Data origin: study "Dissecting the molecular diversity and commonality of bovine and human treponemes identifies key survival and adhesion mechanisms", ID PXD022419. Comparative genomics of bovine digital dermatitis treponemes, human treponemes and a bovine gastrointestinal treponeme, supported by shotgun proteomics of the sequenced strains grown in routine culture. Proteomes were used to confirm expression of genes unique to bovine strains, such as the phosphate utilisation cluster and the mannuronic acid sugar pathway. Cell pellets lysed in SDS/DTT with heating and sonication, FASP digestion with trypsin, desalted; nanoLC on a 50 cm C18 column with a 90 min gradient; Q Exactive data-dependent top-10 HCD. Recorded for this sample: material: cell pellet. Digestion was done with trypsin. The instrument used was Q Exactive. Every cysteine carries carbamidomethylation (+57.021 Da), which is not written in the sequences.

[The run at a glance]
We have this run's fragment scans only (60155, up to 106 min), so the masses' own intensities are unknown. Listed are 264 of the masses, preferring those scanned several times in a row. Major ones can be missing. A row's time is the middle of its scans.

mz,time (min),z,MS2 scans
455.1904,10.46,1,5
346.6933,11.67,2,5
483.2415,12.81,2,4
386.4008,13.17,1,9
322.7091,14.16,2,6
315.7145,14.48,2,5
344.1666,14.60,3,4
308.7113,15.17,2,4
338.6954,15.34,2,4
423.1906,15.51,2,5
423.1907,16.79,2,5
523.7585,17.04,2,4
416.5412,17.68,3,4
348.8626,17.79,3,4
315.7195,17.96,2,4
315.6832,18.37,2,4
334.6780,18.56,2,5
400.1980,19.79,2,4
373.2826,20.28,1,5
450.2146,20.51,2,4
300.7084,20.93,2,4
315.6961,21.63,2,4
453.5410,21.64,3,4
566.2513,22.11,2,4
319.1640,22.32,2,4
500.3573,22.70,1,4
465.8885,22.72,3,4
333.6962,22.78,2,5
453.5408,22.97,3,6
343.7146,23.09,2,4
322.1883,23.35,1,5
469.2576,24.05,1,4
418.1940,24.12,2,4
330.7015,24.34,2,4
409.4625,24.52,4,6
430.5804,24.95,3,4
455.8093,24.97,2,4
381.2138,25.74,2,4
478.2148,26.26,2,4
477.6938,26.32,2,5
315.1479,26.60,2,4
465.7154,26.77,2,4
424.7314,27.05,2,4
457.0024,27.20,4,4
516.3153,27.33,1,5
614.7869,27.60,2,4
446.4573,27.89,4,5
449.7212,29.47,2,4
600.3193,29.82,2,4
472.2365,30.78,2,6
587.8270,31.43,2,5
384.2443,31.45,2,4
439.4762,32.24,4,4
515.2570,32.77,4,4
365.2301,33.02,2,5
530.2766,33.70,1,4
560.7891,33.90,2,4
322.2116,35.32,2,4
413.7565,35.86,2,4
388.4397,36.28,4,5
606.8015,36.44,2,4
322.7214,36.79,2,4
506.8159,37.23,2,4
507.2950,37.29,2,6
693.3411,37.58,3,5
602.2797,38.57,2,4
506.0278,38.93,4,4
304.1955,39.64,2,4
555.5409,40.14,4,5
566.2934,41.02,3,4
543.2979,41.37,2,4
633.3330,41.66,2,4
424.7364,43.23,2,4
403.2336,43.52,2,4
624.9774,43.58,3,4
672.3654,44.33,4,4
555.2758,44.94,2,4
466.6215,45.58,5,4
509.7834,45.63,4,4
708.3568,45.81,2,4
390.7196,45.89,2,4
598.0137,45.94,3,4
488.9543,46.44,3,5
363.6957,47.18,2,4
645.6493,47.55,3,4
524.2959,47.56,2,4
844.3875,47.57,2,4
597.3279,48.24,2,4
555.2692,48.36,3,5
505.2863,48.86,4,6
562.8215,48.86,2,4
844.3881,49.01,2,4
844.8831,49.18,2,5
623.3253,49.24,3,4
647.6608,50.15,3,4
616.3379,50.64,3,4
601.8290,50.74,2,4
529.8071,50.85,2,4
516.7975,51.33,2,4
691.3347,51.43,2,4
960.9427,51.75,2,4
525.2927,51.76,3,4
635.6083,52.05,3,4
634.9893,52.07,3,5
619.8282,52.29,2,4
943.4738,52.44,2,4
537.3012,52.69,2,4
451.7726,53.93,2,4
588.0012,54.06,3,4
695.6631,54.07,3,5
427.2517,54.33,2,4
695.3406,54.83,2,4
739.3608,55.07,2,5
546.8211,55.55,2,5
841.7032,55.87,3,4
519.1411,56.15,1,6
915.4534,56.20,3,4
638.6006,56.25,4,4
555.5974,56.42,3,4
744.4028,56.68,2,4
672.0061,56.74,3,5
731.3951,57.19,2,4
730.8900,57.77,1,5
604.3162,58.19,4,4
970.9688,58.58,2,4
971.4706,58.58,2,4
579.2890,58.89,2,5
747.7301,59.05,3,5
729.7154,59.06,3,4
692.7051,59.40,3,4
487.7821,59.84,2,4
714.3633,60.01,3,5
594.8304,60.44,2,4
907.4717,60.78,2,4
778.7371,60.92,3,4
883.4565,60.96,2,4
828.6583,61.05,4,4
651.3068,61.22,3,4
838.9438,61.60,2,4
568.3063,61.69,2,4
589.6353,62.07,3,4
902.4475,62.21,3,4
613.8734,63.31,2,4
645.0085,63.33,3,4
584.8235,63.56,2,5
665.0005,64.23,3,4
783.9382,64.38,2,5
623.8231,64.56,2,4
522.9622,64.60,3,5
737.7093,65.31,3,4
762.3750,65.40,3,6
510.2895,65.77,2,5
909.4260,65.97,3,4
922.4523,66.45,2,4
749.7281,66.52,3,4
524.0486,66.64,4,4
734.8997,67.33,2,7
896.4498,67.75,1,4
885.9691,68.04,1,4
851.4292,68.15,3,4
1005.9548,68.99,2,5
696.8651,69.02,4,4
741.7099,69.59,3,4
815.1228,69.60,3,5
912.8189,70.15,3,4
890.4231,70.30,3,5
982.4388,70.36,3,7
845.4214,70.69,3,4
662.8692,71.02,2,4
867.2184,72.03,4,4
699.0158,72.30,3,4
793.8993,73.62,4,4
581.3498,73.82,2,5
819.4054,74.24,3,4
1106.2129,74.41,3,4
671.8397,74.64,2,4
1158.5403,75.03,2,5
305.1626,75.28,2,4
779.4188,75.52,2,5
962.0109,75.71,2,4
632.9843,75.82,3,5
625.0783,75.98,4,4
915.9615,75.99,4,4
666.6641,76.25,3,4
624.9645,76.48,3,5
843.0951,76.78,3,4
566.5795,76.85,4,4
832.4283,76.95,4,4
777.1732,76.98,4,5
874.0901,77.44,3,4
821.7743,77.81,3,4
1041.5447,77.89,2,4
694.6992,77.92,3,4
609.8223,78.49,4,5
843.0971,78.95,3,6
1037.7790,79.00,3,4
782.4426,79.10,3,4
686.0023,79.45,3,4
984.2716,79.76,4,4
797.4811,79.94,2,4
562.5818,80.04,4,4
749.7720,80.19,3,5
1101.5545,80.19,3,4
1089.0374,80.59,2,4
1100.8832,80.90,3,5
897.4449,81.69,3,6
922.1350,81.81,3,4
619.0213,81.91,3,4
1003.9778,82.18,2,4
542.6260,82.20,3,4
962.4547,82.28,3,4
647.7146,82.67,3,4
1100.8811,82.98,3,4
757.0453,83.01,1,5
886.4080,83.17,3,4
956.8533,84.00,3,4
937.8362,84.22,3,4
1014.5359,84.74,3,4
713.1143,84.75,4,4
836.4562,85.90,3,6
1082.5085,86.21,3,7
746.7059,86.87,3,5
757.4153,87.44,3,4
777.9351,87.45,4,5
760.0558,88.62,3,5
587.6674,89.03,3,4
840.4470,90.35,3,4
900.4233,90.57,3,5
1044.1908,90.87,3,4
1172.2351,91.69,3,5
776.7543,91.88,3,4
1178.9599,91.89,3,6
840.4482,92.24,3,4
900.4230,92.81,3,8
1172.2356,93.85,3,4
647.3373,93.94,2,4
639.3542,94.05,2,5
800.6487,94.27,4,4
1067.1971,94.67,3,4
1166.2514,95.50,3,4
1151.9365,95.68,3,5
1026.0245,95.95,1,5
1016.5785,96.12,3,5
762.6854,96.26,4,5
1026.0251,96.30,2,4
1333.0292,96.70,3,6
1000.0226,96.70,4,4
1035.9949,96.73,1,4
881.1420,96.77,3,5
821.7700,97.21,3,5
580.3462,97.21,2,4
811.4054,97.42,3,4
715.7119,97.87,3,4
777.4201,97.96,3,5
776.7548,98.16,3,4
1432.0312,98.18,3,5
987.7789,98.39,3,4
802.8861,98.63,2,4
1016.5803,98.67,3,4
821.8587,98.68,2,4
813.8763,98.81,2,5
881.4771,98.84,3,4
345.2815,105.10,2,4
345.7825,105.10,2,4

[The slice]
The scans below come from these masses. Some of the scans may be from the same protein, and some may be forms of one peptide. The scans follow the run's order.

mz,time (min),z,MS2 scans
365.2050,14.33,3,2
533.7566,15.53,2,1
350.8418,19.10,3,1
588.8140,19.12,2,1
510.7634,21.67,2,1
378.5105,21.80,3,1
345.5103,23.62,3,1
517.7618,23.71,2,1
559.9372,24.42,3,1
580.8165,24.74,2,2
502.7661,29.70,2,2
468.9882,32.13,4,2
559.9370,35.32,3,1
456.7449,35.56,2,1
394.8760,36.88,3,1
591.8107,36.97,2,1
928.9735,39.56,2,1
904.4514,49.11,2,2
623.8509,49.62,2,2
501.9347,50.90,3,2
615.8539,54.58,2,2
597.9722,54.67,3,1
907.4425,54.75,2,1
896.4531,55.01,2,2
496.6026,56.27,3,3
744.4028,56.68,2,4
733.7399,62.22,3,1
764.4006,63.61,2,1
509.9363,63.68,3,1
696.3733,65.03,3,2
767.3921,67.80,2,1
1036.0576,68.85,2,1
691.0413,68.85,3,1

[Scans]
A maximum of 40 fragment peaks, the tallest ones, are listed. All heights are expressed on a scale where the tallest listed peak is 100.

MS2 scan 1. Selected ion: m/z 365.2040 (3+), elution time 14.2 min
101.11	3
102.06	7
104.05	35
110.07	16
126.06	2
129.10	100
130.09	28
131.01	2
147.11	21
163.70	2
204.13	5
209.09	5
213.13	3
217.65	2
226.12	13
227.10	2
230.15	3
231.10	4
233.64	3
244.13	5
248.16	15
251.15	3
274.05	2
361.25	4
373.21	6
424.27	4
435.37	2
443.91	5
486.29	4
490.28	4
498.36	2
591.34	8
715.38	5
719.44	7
Assignment: MDKKTELTK
Certainty: confident
Runners-up: none
From: Pyridoxal 5'-phosphate synthase subunit PdxS (pdxS, A0A0B7GZH6, Treponema phagedenis)
Assignments: {"101.11": "K immonium", "102.06": "E immonium", "104.05": "M immonium", "129.10": "y1-18", "130.09": "y1-17", "147.11": "y1", "230.15": "y2-18", "248.16": "y2", "361.25": "y3", "424.27": "y7^2", "490.28": "y4", "591.34": "y5", "719.44": "y6"}

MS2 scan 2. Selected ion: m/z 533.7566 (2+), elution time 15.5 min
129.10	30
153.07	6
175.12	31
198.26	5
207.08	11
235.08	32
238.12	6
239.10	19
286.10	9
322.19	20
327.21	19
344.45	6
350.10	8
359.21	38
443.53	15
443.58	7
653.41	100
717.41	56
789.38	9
Assignment: M[+15.9949]SDPGM[+15.9949]IKR
Certainty: fairly confident
Runners-up: none
From: Pyridoxal 5'-phosphate synthase subunit PdxS (pdxS, A0A0B7GZH6, Treponema phagedenis)
Assignments: {"175.12": "y1", "207.08": "a2", "235.08": "b2", "286.10": "b3-64", "327.21": "y6-64^2", "350.10": "b3", "359.21": "y6^2", "653.41": "y6-64", "717.41": "y6"}

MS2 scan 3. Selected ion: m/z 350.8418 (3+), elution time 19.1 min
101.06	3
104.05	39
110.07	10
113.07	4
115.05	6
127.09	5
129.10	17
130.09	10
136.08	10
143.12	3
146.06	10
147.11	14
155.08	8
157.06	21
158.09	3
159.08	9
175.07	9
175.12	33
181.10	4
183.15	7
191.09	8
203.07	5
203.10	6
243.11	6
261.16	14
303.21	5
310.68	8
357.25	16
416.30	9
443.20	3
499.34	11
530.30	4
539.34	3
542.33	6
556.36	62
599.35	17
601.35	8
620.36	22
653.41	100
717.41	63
Assignment: MSDPGM[+15.9949]IKR
Certainty: confident
Runners-up: none
From: Pyridoxal 5'-phosphate synthase subunit PdxS (pdxS, A0A0B7GZH6, Treponema phagedenis)
Assignments: {"104.05": "M immonium", "158.09": "y1-17", "175.12": "y1", "191.09": "a2", "303.21": "y2", "310.68": "y5^2", "416.30": "y3", "499.34": "y4-64", "556.36": "y5-64", "620.36": "y5", "653.41": "y6-64", "717.41": "y6"}

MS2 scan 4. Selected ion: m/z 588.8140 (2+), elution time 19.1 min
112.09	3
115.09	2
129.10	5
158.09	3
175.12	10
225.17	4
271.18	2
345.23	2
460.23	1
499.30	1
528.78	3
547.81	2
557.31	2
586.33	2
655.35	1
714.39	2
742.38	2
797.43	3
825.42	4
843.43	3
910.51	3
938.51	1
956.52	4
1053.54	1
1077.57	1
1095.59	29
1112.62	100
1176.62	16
Assignment: RIQEGASM[+15.9949]IR
Certainty: fairly confident
Runners-up: none
From: Pyridoxal 5'-phosphate synthase subunit PdxS (pdxS, A0A0B7GZH6, Treponema phagedenis)
Assignments: {"112.09": "R-17 immonium", "158.09": "y1-17", "175.12": "y1", "271.18": "y2-17", "586.33": "y6-64", "655.35": "b6", "714.39": "a7", "742.38": "b7", "825.42": "b8-64", "843.43": "y8-64", "938.51": "b9-64", "956.52": "y9-64", "1176.62": "precursor"}

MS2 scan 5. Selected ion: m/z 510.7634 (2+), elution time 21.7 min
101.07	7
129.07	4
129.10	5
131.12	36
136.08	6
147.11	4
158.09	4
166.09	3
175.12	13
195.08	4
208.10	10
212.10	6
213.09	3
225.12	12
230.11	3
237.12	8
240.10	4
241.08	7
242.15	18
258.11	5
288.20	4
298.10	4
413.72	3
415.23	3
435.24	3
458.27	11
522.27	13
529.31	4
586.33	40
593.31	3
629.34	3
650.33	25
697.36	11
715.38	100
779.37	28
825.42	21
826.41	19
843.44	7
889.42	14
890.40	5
Assignment: IQEGASM[+15.9949]IR
Certainty: confident
Runners-up: none
From: Pyridoxal 5'-phosphate synthase subunit PdxS (pdxS, A0A0B7GZH6, Treponema phagedenis)
Assignments: {"101.07": "Q immonium", "158.09": "y1-17", "175.12": "y1", "225.12": "b2-17", "240.10": "int EGA-18", "242.15": "b2", "258.11": "int EGA", "288.20": "y2", "435.24": "y3", "458.27": "y4-64", "522.27": "y4", "529.31": "y5-64", "586.33": "y6-64", "593.31": "y5", "650.33": "y6", "715.38": "y7-64", "779.37": "y7", "843.44": "y8-64", "889.42": "y8-18", "890.40": "y8-17"}

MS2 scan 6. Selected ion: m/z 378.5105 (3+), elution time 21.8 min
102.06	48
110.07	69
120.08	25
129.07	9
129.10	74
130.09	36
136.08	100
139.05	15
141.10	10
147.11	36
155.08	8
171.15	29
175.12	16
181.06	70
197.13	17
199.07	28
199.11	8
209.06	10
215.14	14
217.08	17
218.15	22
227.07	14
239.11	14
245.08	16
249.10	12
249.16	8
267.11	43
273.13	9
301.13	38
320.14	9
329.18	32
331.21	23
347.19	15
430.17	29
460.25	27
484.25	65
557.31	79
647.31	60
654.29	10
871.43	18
Assignment: EDELYHEAK
Certainty: confident
Runners-up: none
From: Pyridoxal 5'-phosphate synthase subunit PdxS (pdxS, A0A0B7GZH6, Treponema phagedenis)
Assignments: {"102.06": "a1", "110.07": "H immonium", "129.10": "y1-18", "130.09": "y1-17", "136.08": "Y immonium", "147.11": "y1", "217.08": "a2", "218.15": "y2", "227.07": "b2-18", "239.11": "int HE-28", "245.08": "b2", "249.10": "int HE-18", "267.11": "int HE", "273.13": "int YH-28", "301.13": "int YH", "329.18": "y3-18", "347.19": "y3", "430.17": "int YHE", "484.25": "y4", "647.31": "y5", "871.43": "y7-18"}

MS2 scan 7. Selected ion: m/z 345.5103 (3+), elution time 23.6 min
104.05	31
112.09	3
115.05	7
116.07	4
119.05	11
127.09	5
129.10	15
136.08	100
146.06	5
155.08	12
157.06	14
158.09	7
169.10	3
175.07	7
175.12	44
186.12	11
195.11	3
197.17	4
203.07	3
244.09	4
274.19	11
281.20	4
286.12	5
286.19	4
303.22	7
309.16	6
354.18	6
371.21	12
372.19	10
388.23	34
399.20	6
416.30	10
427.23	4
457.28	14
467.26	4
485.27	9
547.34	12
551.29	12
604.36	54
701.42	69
Compared with scan 3, the neutral mass is about 15.99 Da lighter. The peaks in common include scan 3's y1, y2 and y3. Moved by the same mass: scan 3's y5 to 604.36, y6 to 701.42.
Assignment: MSDPGMIKR
Certainty: confident
Runners-up: none
From: Pyridoxal 5'-phosphate synthase subunit PdxS (pdxS, A0A0B7GZH6, Treponema phagedenis)
Assignments: {"104.05": "M immonium", "112.09": "R-17 immonium", "127.09": "int PG-28", "155.08": "int PG", "158.09": "y1-17", "175.07": "int SD-28", "175.12": "y1", "203.07": "int SD", "286.12": "int PGM", "286.19": "y2-17", "303.22": "y2", "416.30": "y3", "547.34": "y4", "604.36": "y5", "701.42": "y6"}
Probable co-eluting peptide: KGGELYNVR [z=3] - b2 186.12, y2 274.19, b4 372.19, y3 388.23, b5 485.27, y4 551.29

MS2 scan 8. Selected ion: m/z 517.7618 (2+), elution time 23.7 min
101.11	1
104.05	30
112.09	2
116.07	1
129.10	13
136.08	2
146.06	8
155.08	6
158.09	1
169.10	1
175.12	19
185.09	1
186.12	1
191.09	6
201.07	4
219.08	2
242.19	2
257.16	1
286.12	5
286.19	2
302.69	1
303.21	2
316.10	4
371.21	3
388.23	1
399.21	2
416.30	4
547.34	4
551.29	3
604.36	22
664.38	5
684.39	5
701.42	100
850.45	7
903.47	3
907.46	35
The same neutral mass as scan 7, in a different charge state and at about the same time. Recurring here: that scan's y1, y2, y3, y4, y5 and y6.
Assignment: MSDPGMIKR
Certainty: confident
Runners-up: none
From: Pyridoxal 5'-phosphate synthase subunit PdxS (pdxS, A0A0B7GZH6, Treponema phagedenis)
Assignments: {"101.11": "K immonium", "104.05": "M immonium", "112.09": "R-17 immonium", "155.08": "int PG", "158.09": "y1-17", "175.12": "y1", "191.09": "a2", "201.07": "b2-18", "219.08": "b2", "242.19": "int IK", "286.12": "int PGM", "286.19": "y2-17", "302.69": "y5^2", "303.21": "y2", "316.10": "b3-18", "399.21": "int PGMI", "416.30": "y3", "547.34": "y4", "604.36": "y5", "684.39": "y6-17", "701.42": "y6", "903.47": "y8"}
Probable co-eluting peptide: KGGELYNVR [z=2] - b2 186.12, y3 388.23, y4 551.29, y5 664.38, y7 850.45, y8 907.46

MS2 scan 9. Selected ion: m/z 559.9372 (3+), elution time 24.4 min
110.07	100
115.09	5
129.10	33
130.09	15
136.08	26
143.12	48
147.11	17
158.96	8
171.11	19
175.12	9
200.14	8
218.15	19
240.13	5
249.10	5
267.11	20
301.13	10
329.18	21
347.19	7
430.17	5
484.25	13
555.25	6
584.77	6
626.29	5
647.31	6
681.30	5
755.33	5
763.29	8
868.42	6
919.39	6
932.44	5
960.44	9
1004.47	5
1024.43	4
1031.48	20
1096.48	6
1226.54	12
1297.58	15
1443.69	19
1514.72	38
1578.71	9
Compared with scan 6, the neutral mass is about 544.28 Da heavier. Recurring here: scan 6's y1, y2, y3, y4 and y5.
Assignment: VAAM[+15.9949]REDELYHEAK
Certainty: confident
Runners-up: none
From: Pyridoxal 5'-phosphate synthase subunit PdxS (pdxS, A0A0B7GZH6, Treponema phagedenis)
Assignments: {"110.07": "H immonium", "129.10": "y1-18", "130.09": "y1-17", "136.08": "Y immonium", "143.12": "a2", "147.11": "y1", "171.11": "b2", "200.14": "y2-18", "218.15": "y2", "249.10": "int HE-18", "267.11": "int HE", "301.13": "int YH", "329.18": "y3-18", "347.19": "y3", "430.17": "int YHE", "484.25": "y4", "647.31": "y5", "1004.47": "y8", "1031.48": "b9", "1443.69": "y12-64", "1514.72": "y13-64", "1578.71": "y13"}

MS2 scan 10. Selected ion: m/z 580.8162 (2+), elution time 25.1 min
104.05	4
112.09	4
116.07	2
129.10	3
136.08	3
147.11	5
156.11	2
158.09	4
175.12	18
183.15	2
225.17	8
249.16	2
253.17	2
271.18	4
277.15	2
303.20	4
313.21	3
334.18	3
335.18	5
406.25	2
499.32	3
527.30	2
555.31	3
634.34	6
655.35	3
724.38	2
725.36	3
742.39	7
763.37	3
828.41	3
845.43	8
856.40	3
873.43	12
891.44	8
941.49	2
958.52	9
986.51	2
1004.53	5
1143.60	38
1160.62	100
Relative to scan 4, this peptide measures about 16.00 Da lighter. Shared peaks include scan 4's b6, b7 and y1.
Assignment: RIQEGASMIR
Certainty: confident
Runners-up: none
From: Pyridoxal 5'-phosphate synthase subunit PdxS (pdxS, A0A0B7GZH6, Treponema phagedenis)
Assignments: {"104.05": "M immonium", "112.09": "R-17 immonium", "158.09": "y1-17", "175.12": "y1", "253.17": "b2-17", "271.18": "y2-17", "527.30": "b4", "634.34": "y6", "655.35": "b6", "724.38": "b7-18", "725.36": "b7-17", "742.39": "b7", "763.37": "y7", "845.43": "a8", "856.40": "b8-17", "873.43": "b8", "891.44": "y8", "958.52": "a9", "986.51": "b9", "1004.53": "y9", "1160.62": "precursor"}

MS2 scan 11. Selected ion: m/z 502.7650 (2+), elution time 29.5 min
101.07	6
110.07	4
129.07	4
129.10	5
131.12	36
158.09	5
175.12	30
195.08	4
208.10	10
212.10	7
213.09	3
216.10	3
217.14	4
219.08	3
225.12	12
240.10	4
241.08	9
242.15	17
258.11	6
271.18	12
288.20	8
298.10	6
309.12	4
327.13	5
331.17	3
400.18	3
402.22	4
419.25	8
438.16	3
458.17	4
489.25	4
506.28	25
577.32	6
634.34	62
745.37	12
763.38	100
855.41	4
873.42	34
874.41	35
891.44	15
Relative to scan 5, this peptide measures about 16.00 Da lighter. Recurring here: that scan's b2, y1 and y2. Moved by the same mass: that scan's y3 to 419.25, y4 to 506.28, y5 to 577.32, y6 to 634.34, y7 to 763.38.
Assignment: IQEGASMIR
Certainty: confident
Runners-up: none
From: Pyridoxal 5'-phosphate synthase subunit PdxS (pdxS, A0A0B7GZH6, Treponema phagedenis)
Assignments: {"101.07": "Q immonium", "129.07": "int GA", "158.09": "y1-17", "175.12": "y1", "216.10": "int GAS", "219.08": "int SM", "225.12": "b2-17", "240.10": "int QE-18", "242.15": "b2", "258.11": "int QE", "271.18": "y2-17", "288.20": "y2", "402.22": "y3-17", "419.25": "y3", "489.25": "y4-17", "506.28": "y4", "577.32": "y5", "634.34": "y6", "745.37": "y7-18", "763.38": "y7", "873.42": "y8-18", "874.41": "y8-17", "891.44": "y8"}

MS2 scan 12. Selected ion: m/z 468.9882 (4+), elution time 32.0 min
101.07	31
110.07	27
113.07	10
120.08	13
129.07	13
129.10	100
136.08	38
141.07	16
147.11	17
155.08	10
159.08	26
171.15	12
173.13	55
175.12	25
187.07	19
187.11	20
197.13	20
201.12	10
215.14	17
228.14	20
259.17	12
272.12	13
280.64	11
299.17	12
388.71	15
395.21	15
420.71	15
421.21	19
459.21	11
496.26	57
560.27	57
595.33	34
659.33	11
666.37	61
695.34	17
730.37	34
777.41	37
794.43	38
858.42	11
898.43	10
Assignment: TKGEAGTGDVVQAVTHM[+15.9949]R
Certainty: fairly confident
Runners-up: none
From: Pyridoxal 5'-phosphate synthase subunit PdxS (pdxS, A0A0B7GZH6, Treponema phagedenis)
Assignments: {"101.07": "Q immonium", "110.07": "H immonium", "175.12": "y1", "272.12": "y4-17^2", "280.64": "y4^2", "299.17": "int VQA", "395.21": "y3-64", "420.71": "y7-18^2", "421.21": "y7-17^2", "459.21": "y3", "496.26": "y4-64", "595.33": "y5-64", "659.33": "y5", "666.37": "y6-64", "730.37": "y6", "794.43": "y7-64", "858.42": "y7", "898.43": "b10-18"}

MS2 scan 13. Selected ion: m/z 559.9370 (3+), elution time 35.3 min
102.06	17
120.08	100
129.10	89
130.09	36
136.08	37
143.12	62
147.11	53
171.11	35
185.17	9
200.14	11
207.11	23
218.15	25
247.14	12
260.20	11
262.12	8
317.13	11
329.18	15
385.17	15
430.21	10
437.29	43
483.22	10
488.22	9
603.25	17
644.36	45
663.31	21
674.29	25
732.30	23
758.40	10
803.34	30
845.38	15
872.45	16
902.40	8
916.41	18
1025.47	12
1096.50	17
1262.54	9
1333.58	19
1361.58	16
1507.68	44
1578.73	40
Assignment: VAAMREDELYH[+15.9949]EAK
Certainty: tentative
Runners-up: none
From: Pyridoxal 5'-phosphate synthase subunit PdxS (pdxS, A0A0B7GZH6, Treponema phagedenis), if the peptide is right
Assignments: {"102.06": "E immonium", "129.10": "y1-18", "130.09": "y1-17", "136.08": "Y immonium", "143.12": "a2", "147.11": "y1", "171.11": "b2", "200.14": "y2-18", "218.15": "y2", "329.18": "y3-18", "430.21": "int LYH[+15.9949]", "483.22": "y4-17", "663.31": "y5", "902.40": "b8", "1507.68": "y12", "1578.73": "y13"}

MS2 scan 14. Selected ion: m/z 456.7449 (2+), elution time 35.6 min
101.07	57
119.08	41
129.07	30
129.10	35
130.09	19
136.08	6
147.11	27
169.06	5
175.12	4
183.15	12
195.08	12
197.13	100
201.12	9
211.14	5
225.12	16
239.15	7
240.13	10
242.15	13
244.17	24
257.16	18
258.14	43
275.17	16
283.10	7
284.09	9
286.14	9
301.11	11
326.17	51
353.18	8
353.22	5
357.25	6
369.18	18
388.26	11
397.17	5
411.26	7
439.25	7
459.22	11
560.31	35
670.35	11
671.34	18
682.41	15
Assignment: [-17.0265]-QIQGDIQK
Certainty: confident
Runners-up: none
From: Pyridoxal 5'-phosphate synthase subunit PdxS (pdxS, A0A0B7GZH6, Treponema phagedenis)
Assignments: {"129.10": "y1-18", "130.09": "y1-17", "147.11": "y1", "197.13": "a2", "225.12": "b2", "242.15": "int IQ", "257.16": "y2-18", "258.14": "y2-17", "275.17": "y2", "286.14": "int GDI", "301.11": "int QGD", "353.18": "b3", "388.26": "y3", "560.31": "y5", "670.35": "y6-18", "671.34": "y6-17"}

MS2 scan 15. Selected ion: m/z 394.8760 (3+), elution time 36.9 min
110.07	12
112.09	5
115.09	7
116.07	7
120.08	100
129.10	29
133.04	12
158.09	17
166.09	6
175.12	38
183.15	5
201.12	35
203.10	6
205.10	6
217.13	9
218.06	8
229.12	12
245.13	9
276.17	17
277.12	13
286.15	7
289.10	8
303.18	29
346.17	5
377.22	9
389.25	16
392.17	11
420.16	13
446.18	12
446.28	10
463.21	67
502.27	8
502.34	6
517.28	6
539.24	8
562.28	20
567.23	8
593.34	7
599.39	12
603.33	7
Assignment: FKTPFVCGAR
Certainty: confident
Runners-up: none
From: Pyridoxal 5'-phosphate synthase subunit PdxS (pdxS, A0A0B7GZH6, Treponema phagedenis)
Assignments: {"112.09": "R-17 immonium", "120.08": "F immonium", "133.04": "C(cam) immonium", "158.09": "y1-17", "175.12": "y1", "217.13": "int PF-28", "218.06": "int CG", "245.13": "int PF", "276.17": "b2", "286.15": "y3-17", "289.10": "int CGA", "303.18": "y3", "346.17": "int TPF", "377.22": "b3", "446.18": "y4-17", "463.21": "y4", "562.28": "y5", "603.33": "b5-18"}

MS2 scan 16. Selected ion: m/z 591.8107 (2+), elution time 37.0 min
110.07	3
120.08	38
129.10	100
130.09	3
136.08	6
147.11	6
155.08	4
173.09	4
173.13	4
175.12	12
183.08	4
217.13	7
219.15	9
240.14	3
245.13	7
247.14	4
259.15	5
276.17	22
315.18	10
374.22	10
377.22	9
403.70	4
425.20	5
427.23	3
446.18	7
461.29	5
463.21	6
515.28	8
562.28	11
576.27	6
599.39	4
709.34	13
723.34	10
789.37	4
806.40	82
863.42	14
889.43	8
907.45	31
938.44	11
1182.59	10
The same neutral mass as scan 15, at another charge and at about the same time. Shared peaks include that scan's b2, b3, y1, y4 and y5.
Assignment: FKTPFVCGAR
Certainty: confident
Runners-up: none
From: Pyridoxal 5'-phosphate synthase subunit PdxS (pdxS, A0A0B7GZH6, Treponema phagedenis)
Assignments: {"120.08": "F immonium", "175.12": "y1", "217.13": "int PF-28", "245.13": "int PF", "259.15": "b2-17", "276.17": "b2", "377.22": "b3", "403.70": "y7^2", "446.18": "y4-17", "463.21": "y4", "562.28": "y5", "709.34": "y6", "789.37": "y7-17", "806.40": "y7", "863.42": "b7-17", "889.43": "y8-18", "907.45": "y8"}
Probable co-eluting peptide: VFSQFSDGAAR [z=2] - b2 247.14, y4 374.22, y6 576.27, y7 723.34, y9 938.44

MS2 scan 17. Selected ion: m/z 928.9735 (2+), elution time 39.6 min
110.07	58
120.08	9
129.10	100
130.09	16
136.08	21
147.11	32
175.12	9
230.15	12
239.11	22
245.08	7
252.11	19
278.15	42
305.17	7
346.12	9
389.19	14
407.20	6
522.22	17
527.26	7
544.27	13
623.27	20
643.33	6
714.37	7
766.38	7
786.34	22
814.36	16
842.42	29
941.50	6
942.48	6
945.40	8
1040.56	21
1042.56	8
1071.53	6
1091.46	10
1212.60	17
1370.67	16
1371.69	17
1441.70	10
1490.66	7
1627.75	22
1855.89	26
Relative to scan 12, this peptide measures about 15.99 Da lighter. Shared peaks include scan 12's y1. Moved by the same mass: that scan's y5 to 643.33, y6 to 714.37, y7 to 842.42.
Assignment: TKGEAGTGDVVQAVTHMR
Certainty: confident
Runners-up: none
From: Pyridoxal 5'-phosphate synthase subunit PdxS (pdxS, A0A0B7GZH6, Treponema phagedenis)
Assignments: {"110.07": "H immonium", "175.12": "y1", "230.15": "b2", "544.27": "b6", "643.33": "y5", "714.37": "y6", "842.42": "y7", "941.50": "y8", "1040.56": "y9", "1212.60": "y11", "1370.67": "y13", "1371.69": "y13 M+1", "1441.70": "y14", "1627.75": "y16"}

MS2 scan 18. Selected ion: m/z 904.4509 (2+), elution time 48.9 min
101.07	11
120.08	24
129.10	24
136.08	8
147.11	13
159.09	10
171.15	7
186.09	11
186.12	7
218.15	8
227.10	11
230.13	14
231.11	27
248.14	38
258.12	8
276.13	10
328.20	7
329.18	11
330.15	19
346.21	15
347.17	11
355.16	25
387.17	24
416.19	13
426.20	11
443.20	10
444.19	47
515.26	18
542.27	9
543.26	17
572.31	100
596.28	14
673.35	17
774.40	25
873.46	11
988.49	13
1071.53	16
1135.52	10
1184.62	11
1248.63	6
Assignment: QFAGGVIM[+15.9949]DVTTPEQAK
Certainty: confident
Runners-up: none
From: Pyridoxal 5'-phosphate synthase subunit PdxS (pdxS, A0A0B7GZH6, Treponema phagedenis)
Assignments: {"101.07": "a1", "120.08": "F immonium", "129.10": "y1-18", "147.11": "y1", "218.15": "y2", "227.10": "int PE", "248.14": "a2", "258.12": "b2-18", "276.13": "b2", "328.20": "y3-18", "329.18": "y3-17", "330.15": "b3-17", "346.21": "y3", "347.17": "b3", "355.16": "int PEQ", "387.17": "b4-17", "426.20": "int PEQA", "443.20": "b5-18", "444.19": "b5-17", "542.27": "b6-18", "543.26": "b6-17", "572.31": "y5", "673.35": "b7", "774.40": "y7", "873.46": "y8", "988.49": "y9", "1071.53": "y10-64", "1135.52": "b11", "1184.62": "y11-64", "1248.63": "y11"}

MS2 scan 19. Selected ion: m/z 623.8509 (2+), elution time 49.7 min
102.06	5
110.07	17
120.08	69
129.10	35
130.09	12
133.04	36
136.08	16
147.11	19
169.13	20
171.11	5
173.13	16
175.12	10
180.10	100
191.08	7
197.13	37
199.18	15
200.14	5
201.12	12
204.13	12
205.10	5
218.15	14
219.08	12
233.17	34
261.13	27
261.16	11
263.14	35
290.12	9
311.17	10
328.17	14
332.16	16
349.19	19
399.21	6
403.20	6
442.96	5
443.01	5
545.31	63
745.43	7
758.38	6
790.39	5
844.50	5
Assignment: IM[+15.9949]AAVSIPVMAK
Certainty: confident
Runners-up: none
From: Pyridoxal 5'-phosphate synthase subunit PdxS (pdxS, A0A0B7GZH6, Treponema phagedenis)
Assignments: {"129.10": "y1-18", "130.09": "y1-17", "147.11": "y1", "197.13": "b2-64", "200.14": "y2-18", "201.12": "y2-17", "218.15": "y2", "261.13": "b2", "290.12": "int M[+15.9949]AA", "328.17": "int PVM", "332.16": "b3", "349.19": "y3", "399.21": "int PVMA", "403.20": "b4", "545.31": "y5", "745.43": "y7", "844.50": "y8"}

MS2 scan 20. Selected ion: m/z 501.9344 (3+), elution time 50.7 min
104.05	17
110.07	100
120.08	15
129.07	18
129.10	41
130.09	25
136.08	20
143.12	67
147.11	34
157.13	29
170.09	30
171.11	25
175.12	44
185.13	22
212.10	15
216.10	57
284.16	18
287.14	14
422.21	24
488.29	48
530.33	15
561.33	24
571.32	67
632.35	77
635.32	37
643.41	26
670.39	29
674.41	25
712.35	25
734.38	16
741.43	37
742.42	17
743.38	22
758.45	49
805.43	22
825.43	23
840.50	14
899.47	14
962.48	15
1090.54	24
Assignment: IAESAGAVAVM[+15.9949]ALER
Certainty: fairly confident
Runners-up: none
From: Pyridoxal 5'-phosphate synthase subunit PdxS (pdxS, A0A0B7GZH6, Treponema phagedenis)
Assignments: {"104.05": "M immonium", "157.13": "a2", "175.12": "y1", "185.13": "b2", "216.10": "int SAG", "287.14": "y2-17", "488.29": "y4", "571.32": "y5-64", "635.32": "y5", "670.39": "y6-64", "734.38": "y6", "741.43": "y7-64", "805.43": "y7", "840.50": "y8-64"}

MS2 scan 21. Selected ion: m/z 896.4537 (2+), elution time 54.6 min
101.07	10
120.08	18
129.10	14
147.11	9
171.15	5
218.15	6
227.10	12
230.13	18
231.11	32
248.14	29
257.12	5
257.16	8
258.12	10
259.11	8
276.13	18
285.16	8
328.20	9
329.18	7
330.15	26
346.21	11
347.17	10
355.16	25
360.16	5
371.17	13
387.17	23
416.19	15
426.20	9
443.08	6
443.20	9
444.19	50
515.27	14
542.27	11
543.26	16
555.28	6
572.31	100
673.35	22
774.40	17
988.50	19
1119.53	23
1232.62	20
Relative to scan 18, this peptide measures about 15.99 Da lighter. The peaks in common include that scan's b2, b3, y1, y2, y3, y5, y7 and y9. Shifted by that mass: that scan's y11 to 1232.62.
Assignment: QFAGGVIMDVTTPEQAK
Certainty: confident
Runners-up: none
From: Pyridoxal 5'-phosphate synthase subunit PdxS (pdxS, A0A0B7GZH6, Treponema phagedenis)
Assignments: {"101.07": "a1", "120.08": "F immonium", "129.10": "y1-18", "147.11": "y1", "218.15": "y2", "227.10": "int PE", "248.14": "a2", "258.12": "b2-18", "259.11": "b2-17", "276.13": "b2", "285.16": "int AGGV", "328.20": "y3-18", "329.18": "y3-17", "330.15": "b3-17", "346.21": "y3", "347.17": "b3", "355.16": "int PEQ", "360.16": "int IMD", "387.17": "b4-17", "426.20": "int PEQA", "443.20": "b5-18", "444.19": "b5-17", "542.27": "b6-18", "543.26": "b6-17", "555.28": "y5-17", "572.31": "y5", "774.40": "y7", "988.50": "y9", "1232.62": "y11"}

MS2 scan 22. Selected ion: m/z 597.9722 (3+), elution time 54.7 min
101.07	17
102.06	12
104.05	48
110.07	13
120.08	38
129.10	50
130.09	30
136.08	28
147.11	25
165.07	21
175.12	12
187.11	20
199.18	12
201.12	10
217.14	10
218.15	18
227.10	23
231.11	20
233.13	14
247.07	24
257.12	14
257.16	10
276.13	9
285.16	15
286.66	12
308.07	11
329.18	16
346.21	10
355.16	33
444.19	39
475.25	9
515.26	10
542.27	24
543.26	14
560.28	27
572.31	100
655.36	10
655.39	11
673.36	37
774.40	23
The same neutral mass as scan 21, in a different charge state and at about the same time. Recurring here: scan 21's b2, y1, y2, y3, y5 and y7.
Assignment: QFAGGVIMDVTTPEQAK
Certainty: confident
Runners-up: none
From: Pyridoxal 5'-phosphate synthase subunit PdxS (pdxS, A0A0B7GZH6, Treponema phagedenis)
Assignments: {"101.07": "a1", "102.06": "E immonium", "104.05": "M immonium", "120.08": "F immonium", "129.10": "y1-18", "130.09": "y1-17", "147.11": "y1", "201.12": "y2-17", "218.15": "y2", "227.10": "int PE", "247.07": "int MD", "276.13": "b2", "285.16": "int AGGV", "286.66": "y5^2", "329.18": "y3-17", "346.21": "y3", "355.16": "int PEQ", "444.19": "b5-17", "475.25": "y4", "542.27": "b6-18", "543.26": "b6-17", "560.28": "b6", "572.31": "y5", "655.36": "b7-18", "774.40": "y7"}

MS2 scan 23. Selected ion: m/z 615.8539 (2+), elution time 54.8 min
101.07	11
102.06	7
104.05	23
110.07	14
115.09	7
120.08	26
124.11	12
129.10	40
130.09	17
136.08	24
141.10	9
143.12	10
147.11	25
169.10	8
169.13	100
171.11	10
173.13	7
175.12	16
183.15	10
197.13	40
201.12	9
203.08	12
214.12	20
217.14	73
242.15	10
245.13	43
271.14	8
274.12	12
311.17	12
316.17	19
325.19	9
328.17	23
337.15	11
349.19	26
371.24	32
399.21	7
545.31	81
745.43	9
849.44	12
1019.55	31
Against scan 19, this peptide measures about 15.99 Da lighter. Recurring here: scan 19's y1, y3, y5 and y7. Moved by the same mass: scan 19's b2 to 245.13, b3 to 316.17.
Assignment: IMAAVSIPVMAK
Certainty: confident
Runners-up: none
From: Pyridoxal 5'-phosphate synthase subunit PdxS (pdxS, A0A0B7GZH6, Treponema phagedenis)
Assignments: {"104.05": "M immonium", "129.10": "y1-18", "130.09": "y1-17", "147.11": "y1", "201.12": "y2-17", "217.14": "a2", "242.15": "int AAV", "245.13": "b2", "274.12": "int MAA", "316.17": "b3", "328.17": "int PVM", "349.19": "y3", "399.21": "int PVMA", "545.31": "y5", "745.43": "y7"}

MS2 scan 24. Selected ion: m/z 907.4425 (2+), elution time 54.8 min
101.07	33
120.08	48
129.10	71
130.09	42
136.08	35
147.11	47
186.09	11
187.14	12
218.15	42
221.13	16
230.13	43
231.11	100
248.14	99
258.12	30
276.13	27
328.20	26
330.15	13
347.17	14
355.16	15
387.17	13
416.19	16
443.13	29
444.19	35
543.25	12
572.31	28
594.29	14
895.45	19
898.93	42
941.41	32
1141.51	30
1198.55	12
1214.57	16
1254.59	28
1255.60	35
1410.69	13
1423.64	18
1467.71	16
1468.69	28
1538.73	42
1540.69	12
Against scan 22, this peptide measures about 21.98 Da heavier. Shared peaks include that scan's b2, y1 and y2. Shifted by that mass: scan 22's y5 to 594.29.
Assignment: QFAGGVIMDVTTPEQAK with a sodium ion in place of a proton (+21.982 Da); the site is not settled
Certainty: fairly confident
Runners-up: none
From: Pyridoxal 5'-phosphate synthase subunit PdxS (pdxS, A0A0B7GZH6, Treponema phagedenis)
Assignments: {"101.07": "a1", "120.08": "F immonium", "129.10": "y1-18", "130.09": "y1-17", "147.11": "y1", "218.15": "y2", "248.14": "a2", "258.12": "b2-18", "276.13": "b2", "328.20": "y3-18", "330.15": "b3-17", "347.17": "b3", "387.17": "b4-17", "444.19": "b5-17", "543.25": "b6-17", "594.29": "y5", "895.45": "y8", "898.93": "precursor-17^2", "1141.51": "y10", "1254.59": "y11", "1255.60": "y11 M+1", "1410.69": "y13", "1467.71": "y14", "1468.69": "b14", "1538.73": "y15"}

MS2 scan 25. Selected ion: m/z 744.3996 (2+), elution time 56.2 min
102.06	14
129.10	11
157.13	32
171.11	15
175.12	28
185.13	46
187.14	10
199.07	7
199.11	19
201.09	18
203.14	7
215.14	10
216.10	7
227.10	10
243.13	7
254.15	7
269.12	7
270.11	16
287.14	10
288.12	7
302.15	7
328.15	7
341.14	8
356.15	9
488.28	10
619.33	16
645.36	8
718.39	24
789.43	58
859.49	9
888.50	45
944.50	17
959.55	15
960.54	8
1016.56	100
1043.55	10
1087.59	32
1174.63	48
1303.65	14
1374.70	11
Compared with scan 20, this peptide measures about 16.00 Da lighter. Shared peaks include scan 20's b2, y1 and y4. Moved by the same mass: scan 20's y5 to 619.33, y6 to 718.39, y7 to 789.43.
Assignment: IAESAGAVAVMALER
Certainty: confident
Runners-up: none
From: Pyridoxal 5'-phosphate synthase subunit PdxS (pdxS, A0A0B7GZH6, Treponema phagedenis)
Assignments: {"102.06": "E immonium", "157.13": "a2", "171.11": "int AV", "175.12": "y1", "185.13": "b2", "201.09": "int AE", "215.14": "int LE-28", "216.10": "int SAG", "243.13": "int LE", "270.11": "int AES-18", "287.14": "y2-17", "288.12": "int AES", "302.15": "int AVM", "488.28": "y4", "619.33": "y5", "718.39": "y6", "789.43": "y7", "888.50": "y8", "1016.56": "y10", "1087.59": "y11", "1174.63": "y12", "1374.70": "y14"}

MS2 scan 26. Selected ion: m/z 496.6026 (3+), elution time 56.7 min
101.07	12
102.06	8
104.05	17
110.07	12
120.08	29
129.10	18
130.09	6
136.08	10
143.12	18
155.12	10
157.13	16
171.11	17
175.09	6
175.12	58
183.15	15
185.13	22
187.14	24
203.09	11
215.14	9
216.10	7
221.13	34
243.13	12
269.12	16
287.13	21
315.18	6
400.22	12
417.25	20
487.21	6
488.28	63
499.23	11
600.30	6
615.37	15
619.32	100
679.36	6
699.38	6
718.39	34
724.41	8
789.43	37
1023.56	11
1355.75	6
The same neutral mass as scan 25, at another charge. Recurring here: scan 25's b2, y1, y4, y5, y6 and y7.
Assignment: IAESAGAVAVMALER
Certainty: confident
Runners-up: none
From: Pyridoxal 5'-phosphate synthase subunit PdxS (pdxS, A0A0B7GZH6, Treponema phagedenis)
Assignments: {"102.06": "E immonium", "104.05": "M immonium", "143.12": "int AV-28", "157.13": "a2", "171.11": "int AV", "175.09": "int MA-28", "175.12": "y1", "185.13": "b2", "203.09": "int MA", "215.14": "int LE-28", "216.10": "int SAG", "243.13": "int LE", "287.13": "y2-17", "400.22": "y3-17", "417.25": "y3", "488.28": "y4", "600.30": "b7", "619.32": "y5", "699.38": "b8", "718.39": "y6", "789.43": "y7"}

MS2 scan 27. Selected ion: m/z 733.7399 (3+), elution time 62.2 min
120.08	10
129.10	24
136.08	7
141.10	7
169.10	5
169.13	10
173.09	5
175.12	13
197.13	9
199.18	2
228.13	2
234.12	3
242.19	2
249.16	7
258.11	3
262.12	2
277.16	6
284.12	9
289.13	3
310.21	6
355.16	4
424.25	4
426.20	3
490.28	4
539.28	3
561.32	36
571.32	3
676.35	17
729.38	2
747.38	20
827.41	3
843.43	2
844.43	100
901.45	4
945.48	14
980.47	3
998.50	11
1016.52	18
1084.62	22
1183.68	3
Assignment: KLPVLNFSAGGVATPADAALMR
Certainty: fairly confident
Runners-up: none
From: Pyridoxal 5'-phosphate synthase subunit PdxS (pdxS, A0A0B7GZH6, Treponema phagedenis)
Assignments: {"120.08": "F immonium", "141.10": "int PA-28", "169.10": "int PA", "169.13": "int PV-28", "173.09": "int AT", "175.12": "y1", "197.13": "int PV", "228.13": "int LN", "234.12": "int NF-28", "242.19": "b2", "258.11": "int ADA", "262.12": "int NF", "284.12": "int PAD", "289.13": "y2-17", "310.21": "int LPV", "355.16": "int PADA", "424.25": "int PVLN", "426.20": "int PADAA", "490.28": "y4", "539.28": "int PADAAL", "561.32": "y5", "571.32": "int PVLNF", "676.35": "y6", "729.38": "y7-18", "747.38": "y7", "827.41": "y8-17", "844.43": "y8", "945.48": "y9", "998.50": "y10-18", "1016.52": "y10", "1084.62": "b11", "1183.68": "b12"}

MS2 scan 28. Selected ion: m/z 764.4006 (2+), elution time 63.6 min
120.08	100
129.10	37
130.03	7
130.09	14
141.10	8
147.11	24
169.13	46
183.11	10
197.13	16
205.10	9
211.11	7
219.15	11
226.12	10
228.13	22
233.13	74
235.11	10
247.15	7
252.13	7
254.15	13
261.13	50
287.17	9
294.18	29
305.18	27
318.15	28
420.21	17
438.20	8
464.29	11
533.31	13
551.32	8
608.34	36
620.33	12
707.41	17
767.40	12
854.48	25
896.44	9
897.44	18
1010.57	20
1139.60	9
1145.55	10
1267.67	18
Assignment: M[+15.9949]LGAEGVFVGSGIFK
Certainty: confident
Runners-up: none
From: Pyridoxal 5'-phosphate synthase subunit PdxS (pdxS, A0A0B7GZH6, Treponema phagedenis)
Assignments: {"120.08": "F immonium", "129.10": "y1-18", "130.09": "y1-17", "147.11": "y1", "197.13": "b2-64", "219.15": "int VF-28", "233.13": "a2", "247.15": "int VF", "254.15": "b3-64", "261.13": "b2", "294.18": "y2", "318.15": "b3", "464.29": "y4", "533.31": "y5-18", "551.32": "y5", "608.34": "y6", "707.41": "y7", "854.48": "y8", "1010.57": "y10", "1267.67": "y13"}

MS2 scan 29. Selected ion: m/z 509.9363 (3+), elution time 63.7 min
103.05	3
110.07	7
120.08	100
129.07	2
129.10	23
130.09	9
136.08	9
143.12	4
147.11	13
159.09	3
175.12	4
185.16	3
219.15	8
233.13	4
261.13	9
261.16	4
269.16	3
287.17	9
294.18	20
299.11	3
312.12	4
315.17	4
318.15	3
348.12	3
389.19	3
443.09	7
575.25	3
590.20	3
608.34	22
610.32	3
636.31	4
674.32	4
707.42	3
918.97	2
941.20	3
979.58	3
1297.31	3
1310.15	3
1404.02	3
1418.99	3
The same neutral mass as scan 28, in a different charge state and at about the same time. The peaks in common include scan 28's b2, b3, y1, y2, y6 and y7.
Assignment: M[+15.9949]LGAEGVFVGSGIFK
Certainty: confident
Runners-up: none
From: Pyridoxal 5'-phosphate synthase subunit PdxS (pdxS, A0A0B7GZH6, Treponema phagedenis)
Assignments: {"120.08": "F immonium", "129.07": "int GA", "129.10": "y1-18", "130.09": "y1-17", "147.11": "y1", "233.13": "a2", "261.13": "b2", "294.18": "y2", "315.17": "int GSGI", "318.15": "b3", "389.19": "b4", "575.25": "b6", "608.34": "y6", "610.32": "b7-64", "674.32": "b7", "707.42": "y7"}

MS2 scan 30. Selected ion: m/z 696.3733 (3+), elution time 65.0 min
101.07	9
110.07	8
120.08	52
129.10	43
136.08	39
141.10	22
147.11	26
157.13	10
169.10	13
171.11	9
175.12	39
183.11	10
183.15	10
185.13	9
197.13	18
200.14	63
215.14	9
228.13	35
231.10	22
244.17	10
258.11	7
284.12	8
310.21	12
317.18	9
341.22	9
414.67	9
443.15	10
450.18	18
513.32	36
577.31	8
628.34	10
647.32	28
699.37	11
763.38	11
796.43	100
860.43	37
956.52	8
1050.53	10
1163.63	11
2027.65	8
Assignment: LPVLNFSAGGVATPADAALM[+15.9949]R
Certainty: fairly confident
Runners-up: none
From: Pyridoxal 5'-phosphate synthase subunit PdxS (pdxS, A0A0B7GZH6, Treponema phagedenis)
Assignments: {"120.08": "F immonium", "175.12": "y1", "183.15": "a2", "228.13": "int GVA", "258.11": "int ADA", "284.12": "int PAD", "310.21": "b3", "513.32": "y5-64", "577.31": "y5", "628.34": "y6-64", "763.38": "y7", "796.43": "y8-64", "860.43": "y8", "956.52": "b10"}

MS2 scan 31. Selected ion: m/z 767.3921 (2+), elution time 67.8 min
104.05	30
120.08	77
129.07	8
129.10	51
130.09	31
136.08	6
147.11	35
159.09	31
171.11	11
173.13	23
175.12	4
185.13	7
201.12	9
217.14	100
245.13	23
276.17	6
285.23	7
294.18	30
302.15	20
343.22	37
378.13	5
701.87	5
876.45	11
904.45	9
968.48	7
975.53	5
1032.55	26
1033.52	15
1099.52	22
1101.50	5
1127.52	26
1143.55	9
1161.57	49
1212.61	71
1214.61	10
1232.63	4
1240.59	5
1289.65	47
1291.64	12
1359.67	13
Assignment: none found

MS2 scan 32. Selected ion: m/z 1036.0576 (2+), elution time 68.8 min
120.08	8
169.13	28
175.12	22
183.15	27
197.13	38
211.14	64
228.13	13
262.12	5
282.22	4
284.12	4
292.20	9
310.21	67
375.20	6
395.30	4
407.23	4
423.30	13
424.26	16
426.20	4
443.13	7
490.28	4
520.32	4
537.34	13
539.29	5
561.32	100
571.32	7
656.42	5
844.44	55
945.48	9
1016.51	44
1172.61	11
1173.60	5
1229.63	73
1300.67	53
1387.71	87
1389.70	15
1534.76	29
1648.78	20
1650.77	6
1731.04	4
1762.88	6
Relative to scan 30, this peptide measures about 16.00 Da lighter. Shared peaks include that scan's b3 and y1. Moved by the same mass: scan 30's y5 to 561.32, y8 to 844.44.
Assignment: LPVLNFSAGGVATPADAALMR
Certainty: confident
Runners-up: none
From: Pyridoxal 5'-phosphate synthase subunit PdxS (pdxS, A0A0B7GZH6, Treponema phagedenis)
Assignments: {"120.08": "F immonium", "169.13": "int PV-28", "175.12": "y1", "183.15": "a2", "197.13": "int PV", "211.14": "b2", "228.13": "int LN", "262.12": "int NF", "282.22": "a3", "284.12": "int PAD", "292.20": "b3-18", "310.21": "b3", "375.20": "int LNF", "395.30": "a4", "423.30": "b4", "424.26": "int PVLN", "426.20": "int PADAA", "490.28": "y4", "520.32": "b5-17", "537.34": "b5", "539.29": "int PADAAL", "561.32": "y5", "571.32": "int PVLNF", "844.44": "y8", "945.48": "y9", "1016.51": "y10", "1172.61": "y12", "1229.63": "y13", "1300.67": "y14", "1387.71": "y15", "1534.76": "y16"}

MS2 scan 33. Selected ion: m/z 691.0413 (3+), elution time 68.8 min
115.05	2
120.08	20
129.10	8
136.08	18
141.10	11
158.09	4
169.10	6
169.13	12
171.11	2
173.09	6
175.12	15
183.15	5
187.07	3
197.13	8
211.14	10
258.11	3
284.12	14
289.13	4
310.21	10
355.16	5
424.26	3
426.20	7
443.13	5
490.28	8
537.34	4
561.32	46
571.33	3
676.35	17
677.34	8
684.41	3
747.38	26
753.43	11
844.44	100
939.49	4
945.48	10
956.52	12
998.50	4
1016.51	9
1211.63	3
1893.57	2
The same neutral mass as scan 32, at another charge and at about the same time. The peaks in common include scan 32's b3, b5, y1, y4, y5, y8, y9 and y10.
Assignment: LPVLNFSAGGVATPADAALMR
Certainty: confident
Runners-up: none
From: Pyridoxal 5'-phosphate synthase subunit PdxS (pdxS, A0A0B7GZH6, Treponema phagedenis)
Assignments: {"115.05": "int GG", "120.08": "F immonium", "141.10": "int PA-28", "158.09": "y1-17", "169.10": "int PA", "169.13": "int PV-28", "171.11": "int VA", "173.09": "int AT", "175.12": "y1", "183.15": "a2", "187.07": "int AD", "197.13": "int PV", "211.14": "b2", "258.11": "int ADA", "284.12": "int PAD", "289.13": "y2-17", "310.21": "b3", "355.16": "int PADA", "424.26": "int PVLN", "426.20": "int PADAA", "490.28": "y4", "537.34": "b5", "561.32": "y5", "571.33": "int PVLNF", "676.35": "y6", "684.41": "b6", "747.38": "y7", "753.43": "b7-18", "844.44": "y8", "939.49": "b10-17", "945.48": "y9", "956.52": "b10", "998.50": "y10-18", "1016.51": "y10", "1211.63": "y13-18"}

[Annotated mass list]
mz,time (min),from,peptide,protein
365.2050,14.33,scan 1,MDKKTELTK,pdxS
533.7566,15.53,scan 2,M[+15.9949]SDPGM[+15.9949]IKR,pdxS
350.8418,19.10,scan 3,MSDPGM[+15.9949]IKR,pdxS
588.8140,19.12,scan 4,RIQEGASM[+15.9949]IR,pdxS
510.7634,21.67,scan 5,IQEGASM[+15.9949]IR,pdxS
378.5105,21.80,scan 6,EDELYHEAK,pdxS
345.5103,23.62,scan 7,MSDPGMIKR,pdxS
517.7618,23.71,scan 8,MSDPGMIKR,pdxS
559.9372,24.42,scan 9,VAAM[+15.9949]REDELYHEAK,pdxS
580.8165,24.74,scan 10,RIQEGASMIR,pdxS
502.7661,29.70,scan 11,IQEGASMIR,pdxS
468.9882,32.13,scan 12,TKGEAGTGDVVQAVTHM[+15.9949]R,pdxS
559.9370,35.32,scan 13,VAAMREDELYH[+15.9949]EAK (only a guess),"pdxS, if the peptide is right"
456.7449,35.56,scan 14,[-17.0265]-QIQGDIQK,pdxS
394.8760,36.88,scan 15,FKTPFVCGAR,pdxS
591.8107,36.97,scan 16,FKTPFVCGAR,pdxS
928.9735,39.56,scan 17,TKGEAGTGDVVQAVTHMR,pdxS
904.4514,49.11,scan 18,QFAGGVIM[+15.9949]DVTTPEQAK,pdxS
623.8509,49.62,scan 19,IM[+15.9949]AAVSIPVMAK,pdxS
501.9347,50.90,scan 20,IAESAGAVAVM[+15.9949]ALER,pdxS
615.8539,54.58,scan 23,IMAAVSIPVMAK,pdxS
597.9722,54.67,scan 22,QFAGGVIMDVTTPEQAK,pdxS
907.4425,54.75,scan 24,QFAGGVIMDVTTPEQAK + a sodium ion in place of a proton (+21.982 Da) (site open),pdxS
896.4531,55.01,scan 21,QFAGGVIMDVTTPEQAK,pdxS
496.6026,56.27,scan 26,IAESAGAVAVMALER,pdxS
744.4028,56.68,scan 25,IAESAGAVAVMALER,pdxS
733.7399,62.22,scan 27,KLPVLNFSAGGVATPADAALMR,pdxS
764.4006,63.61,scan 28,M[+15.9949]LGAEGVFVGSGIFK,pdxS
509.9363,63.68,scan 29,M[+15.9949]LGAEGVFVGSGIFK,pdxS
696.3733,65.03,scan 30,LPVLNFSAGGVATPADAALM[+15.9949]R,pdxS
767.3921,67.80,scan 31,not assigned,-
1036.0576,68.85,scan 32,LPVLNFSAGGVATPADAALMR,pdxS
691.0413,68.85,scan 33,LPVLNFSAGGVATPADAALMR,pdxS

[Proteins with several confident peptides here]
- Scans 1, 2, 3, 4, 5, 6, 7, 8, 9, 10, 11, 12, 14, 15, 16, 17, 18, 19, 20, 21, 22, 23, 24, 25, 26, 27, 28, 29, 30, 32 and 33: 15 peptides of Pyridoxal 5'-phosphate synthase subunit PdxS (pdxS, A0A0B7GZH6, Treponema phagedenis). These scans cover residues 1-41, 55-75, 115-124, 132-181 and 198-234 of its 286 residues. Scan 13 may belong here too.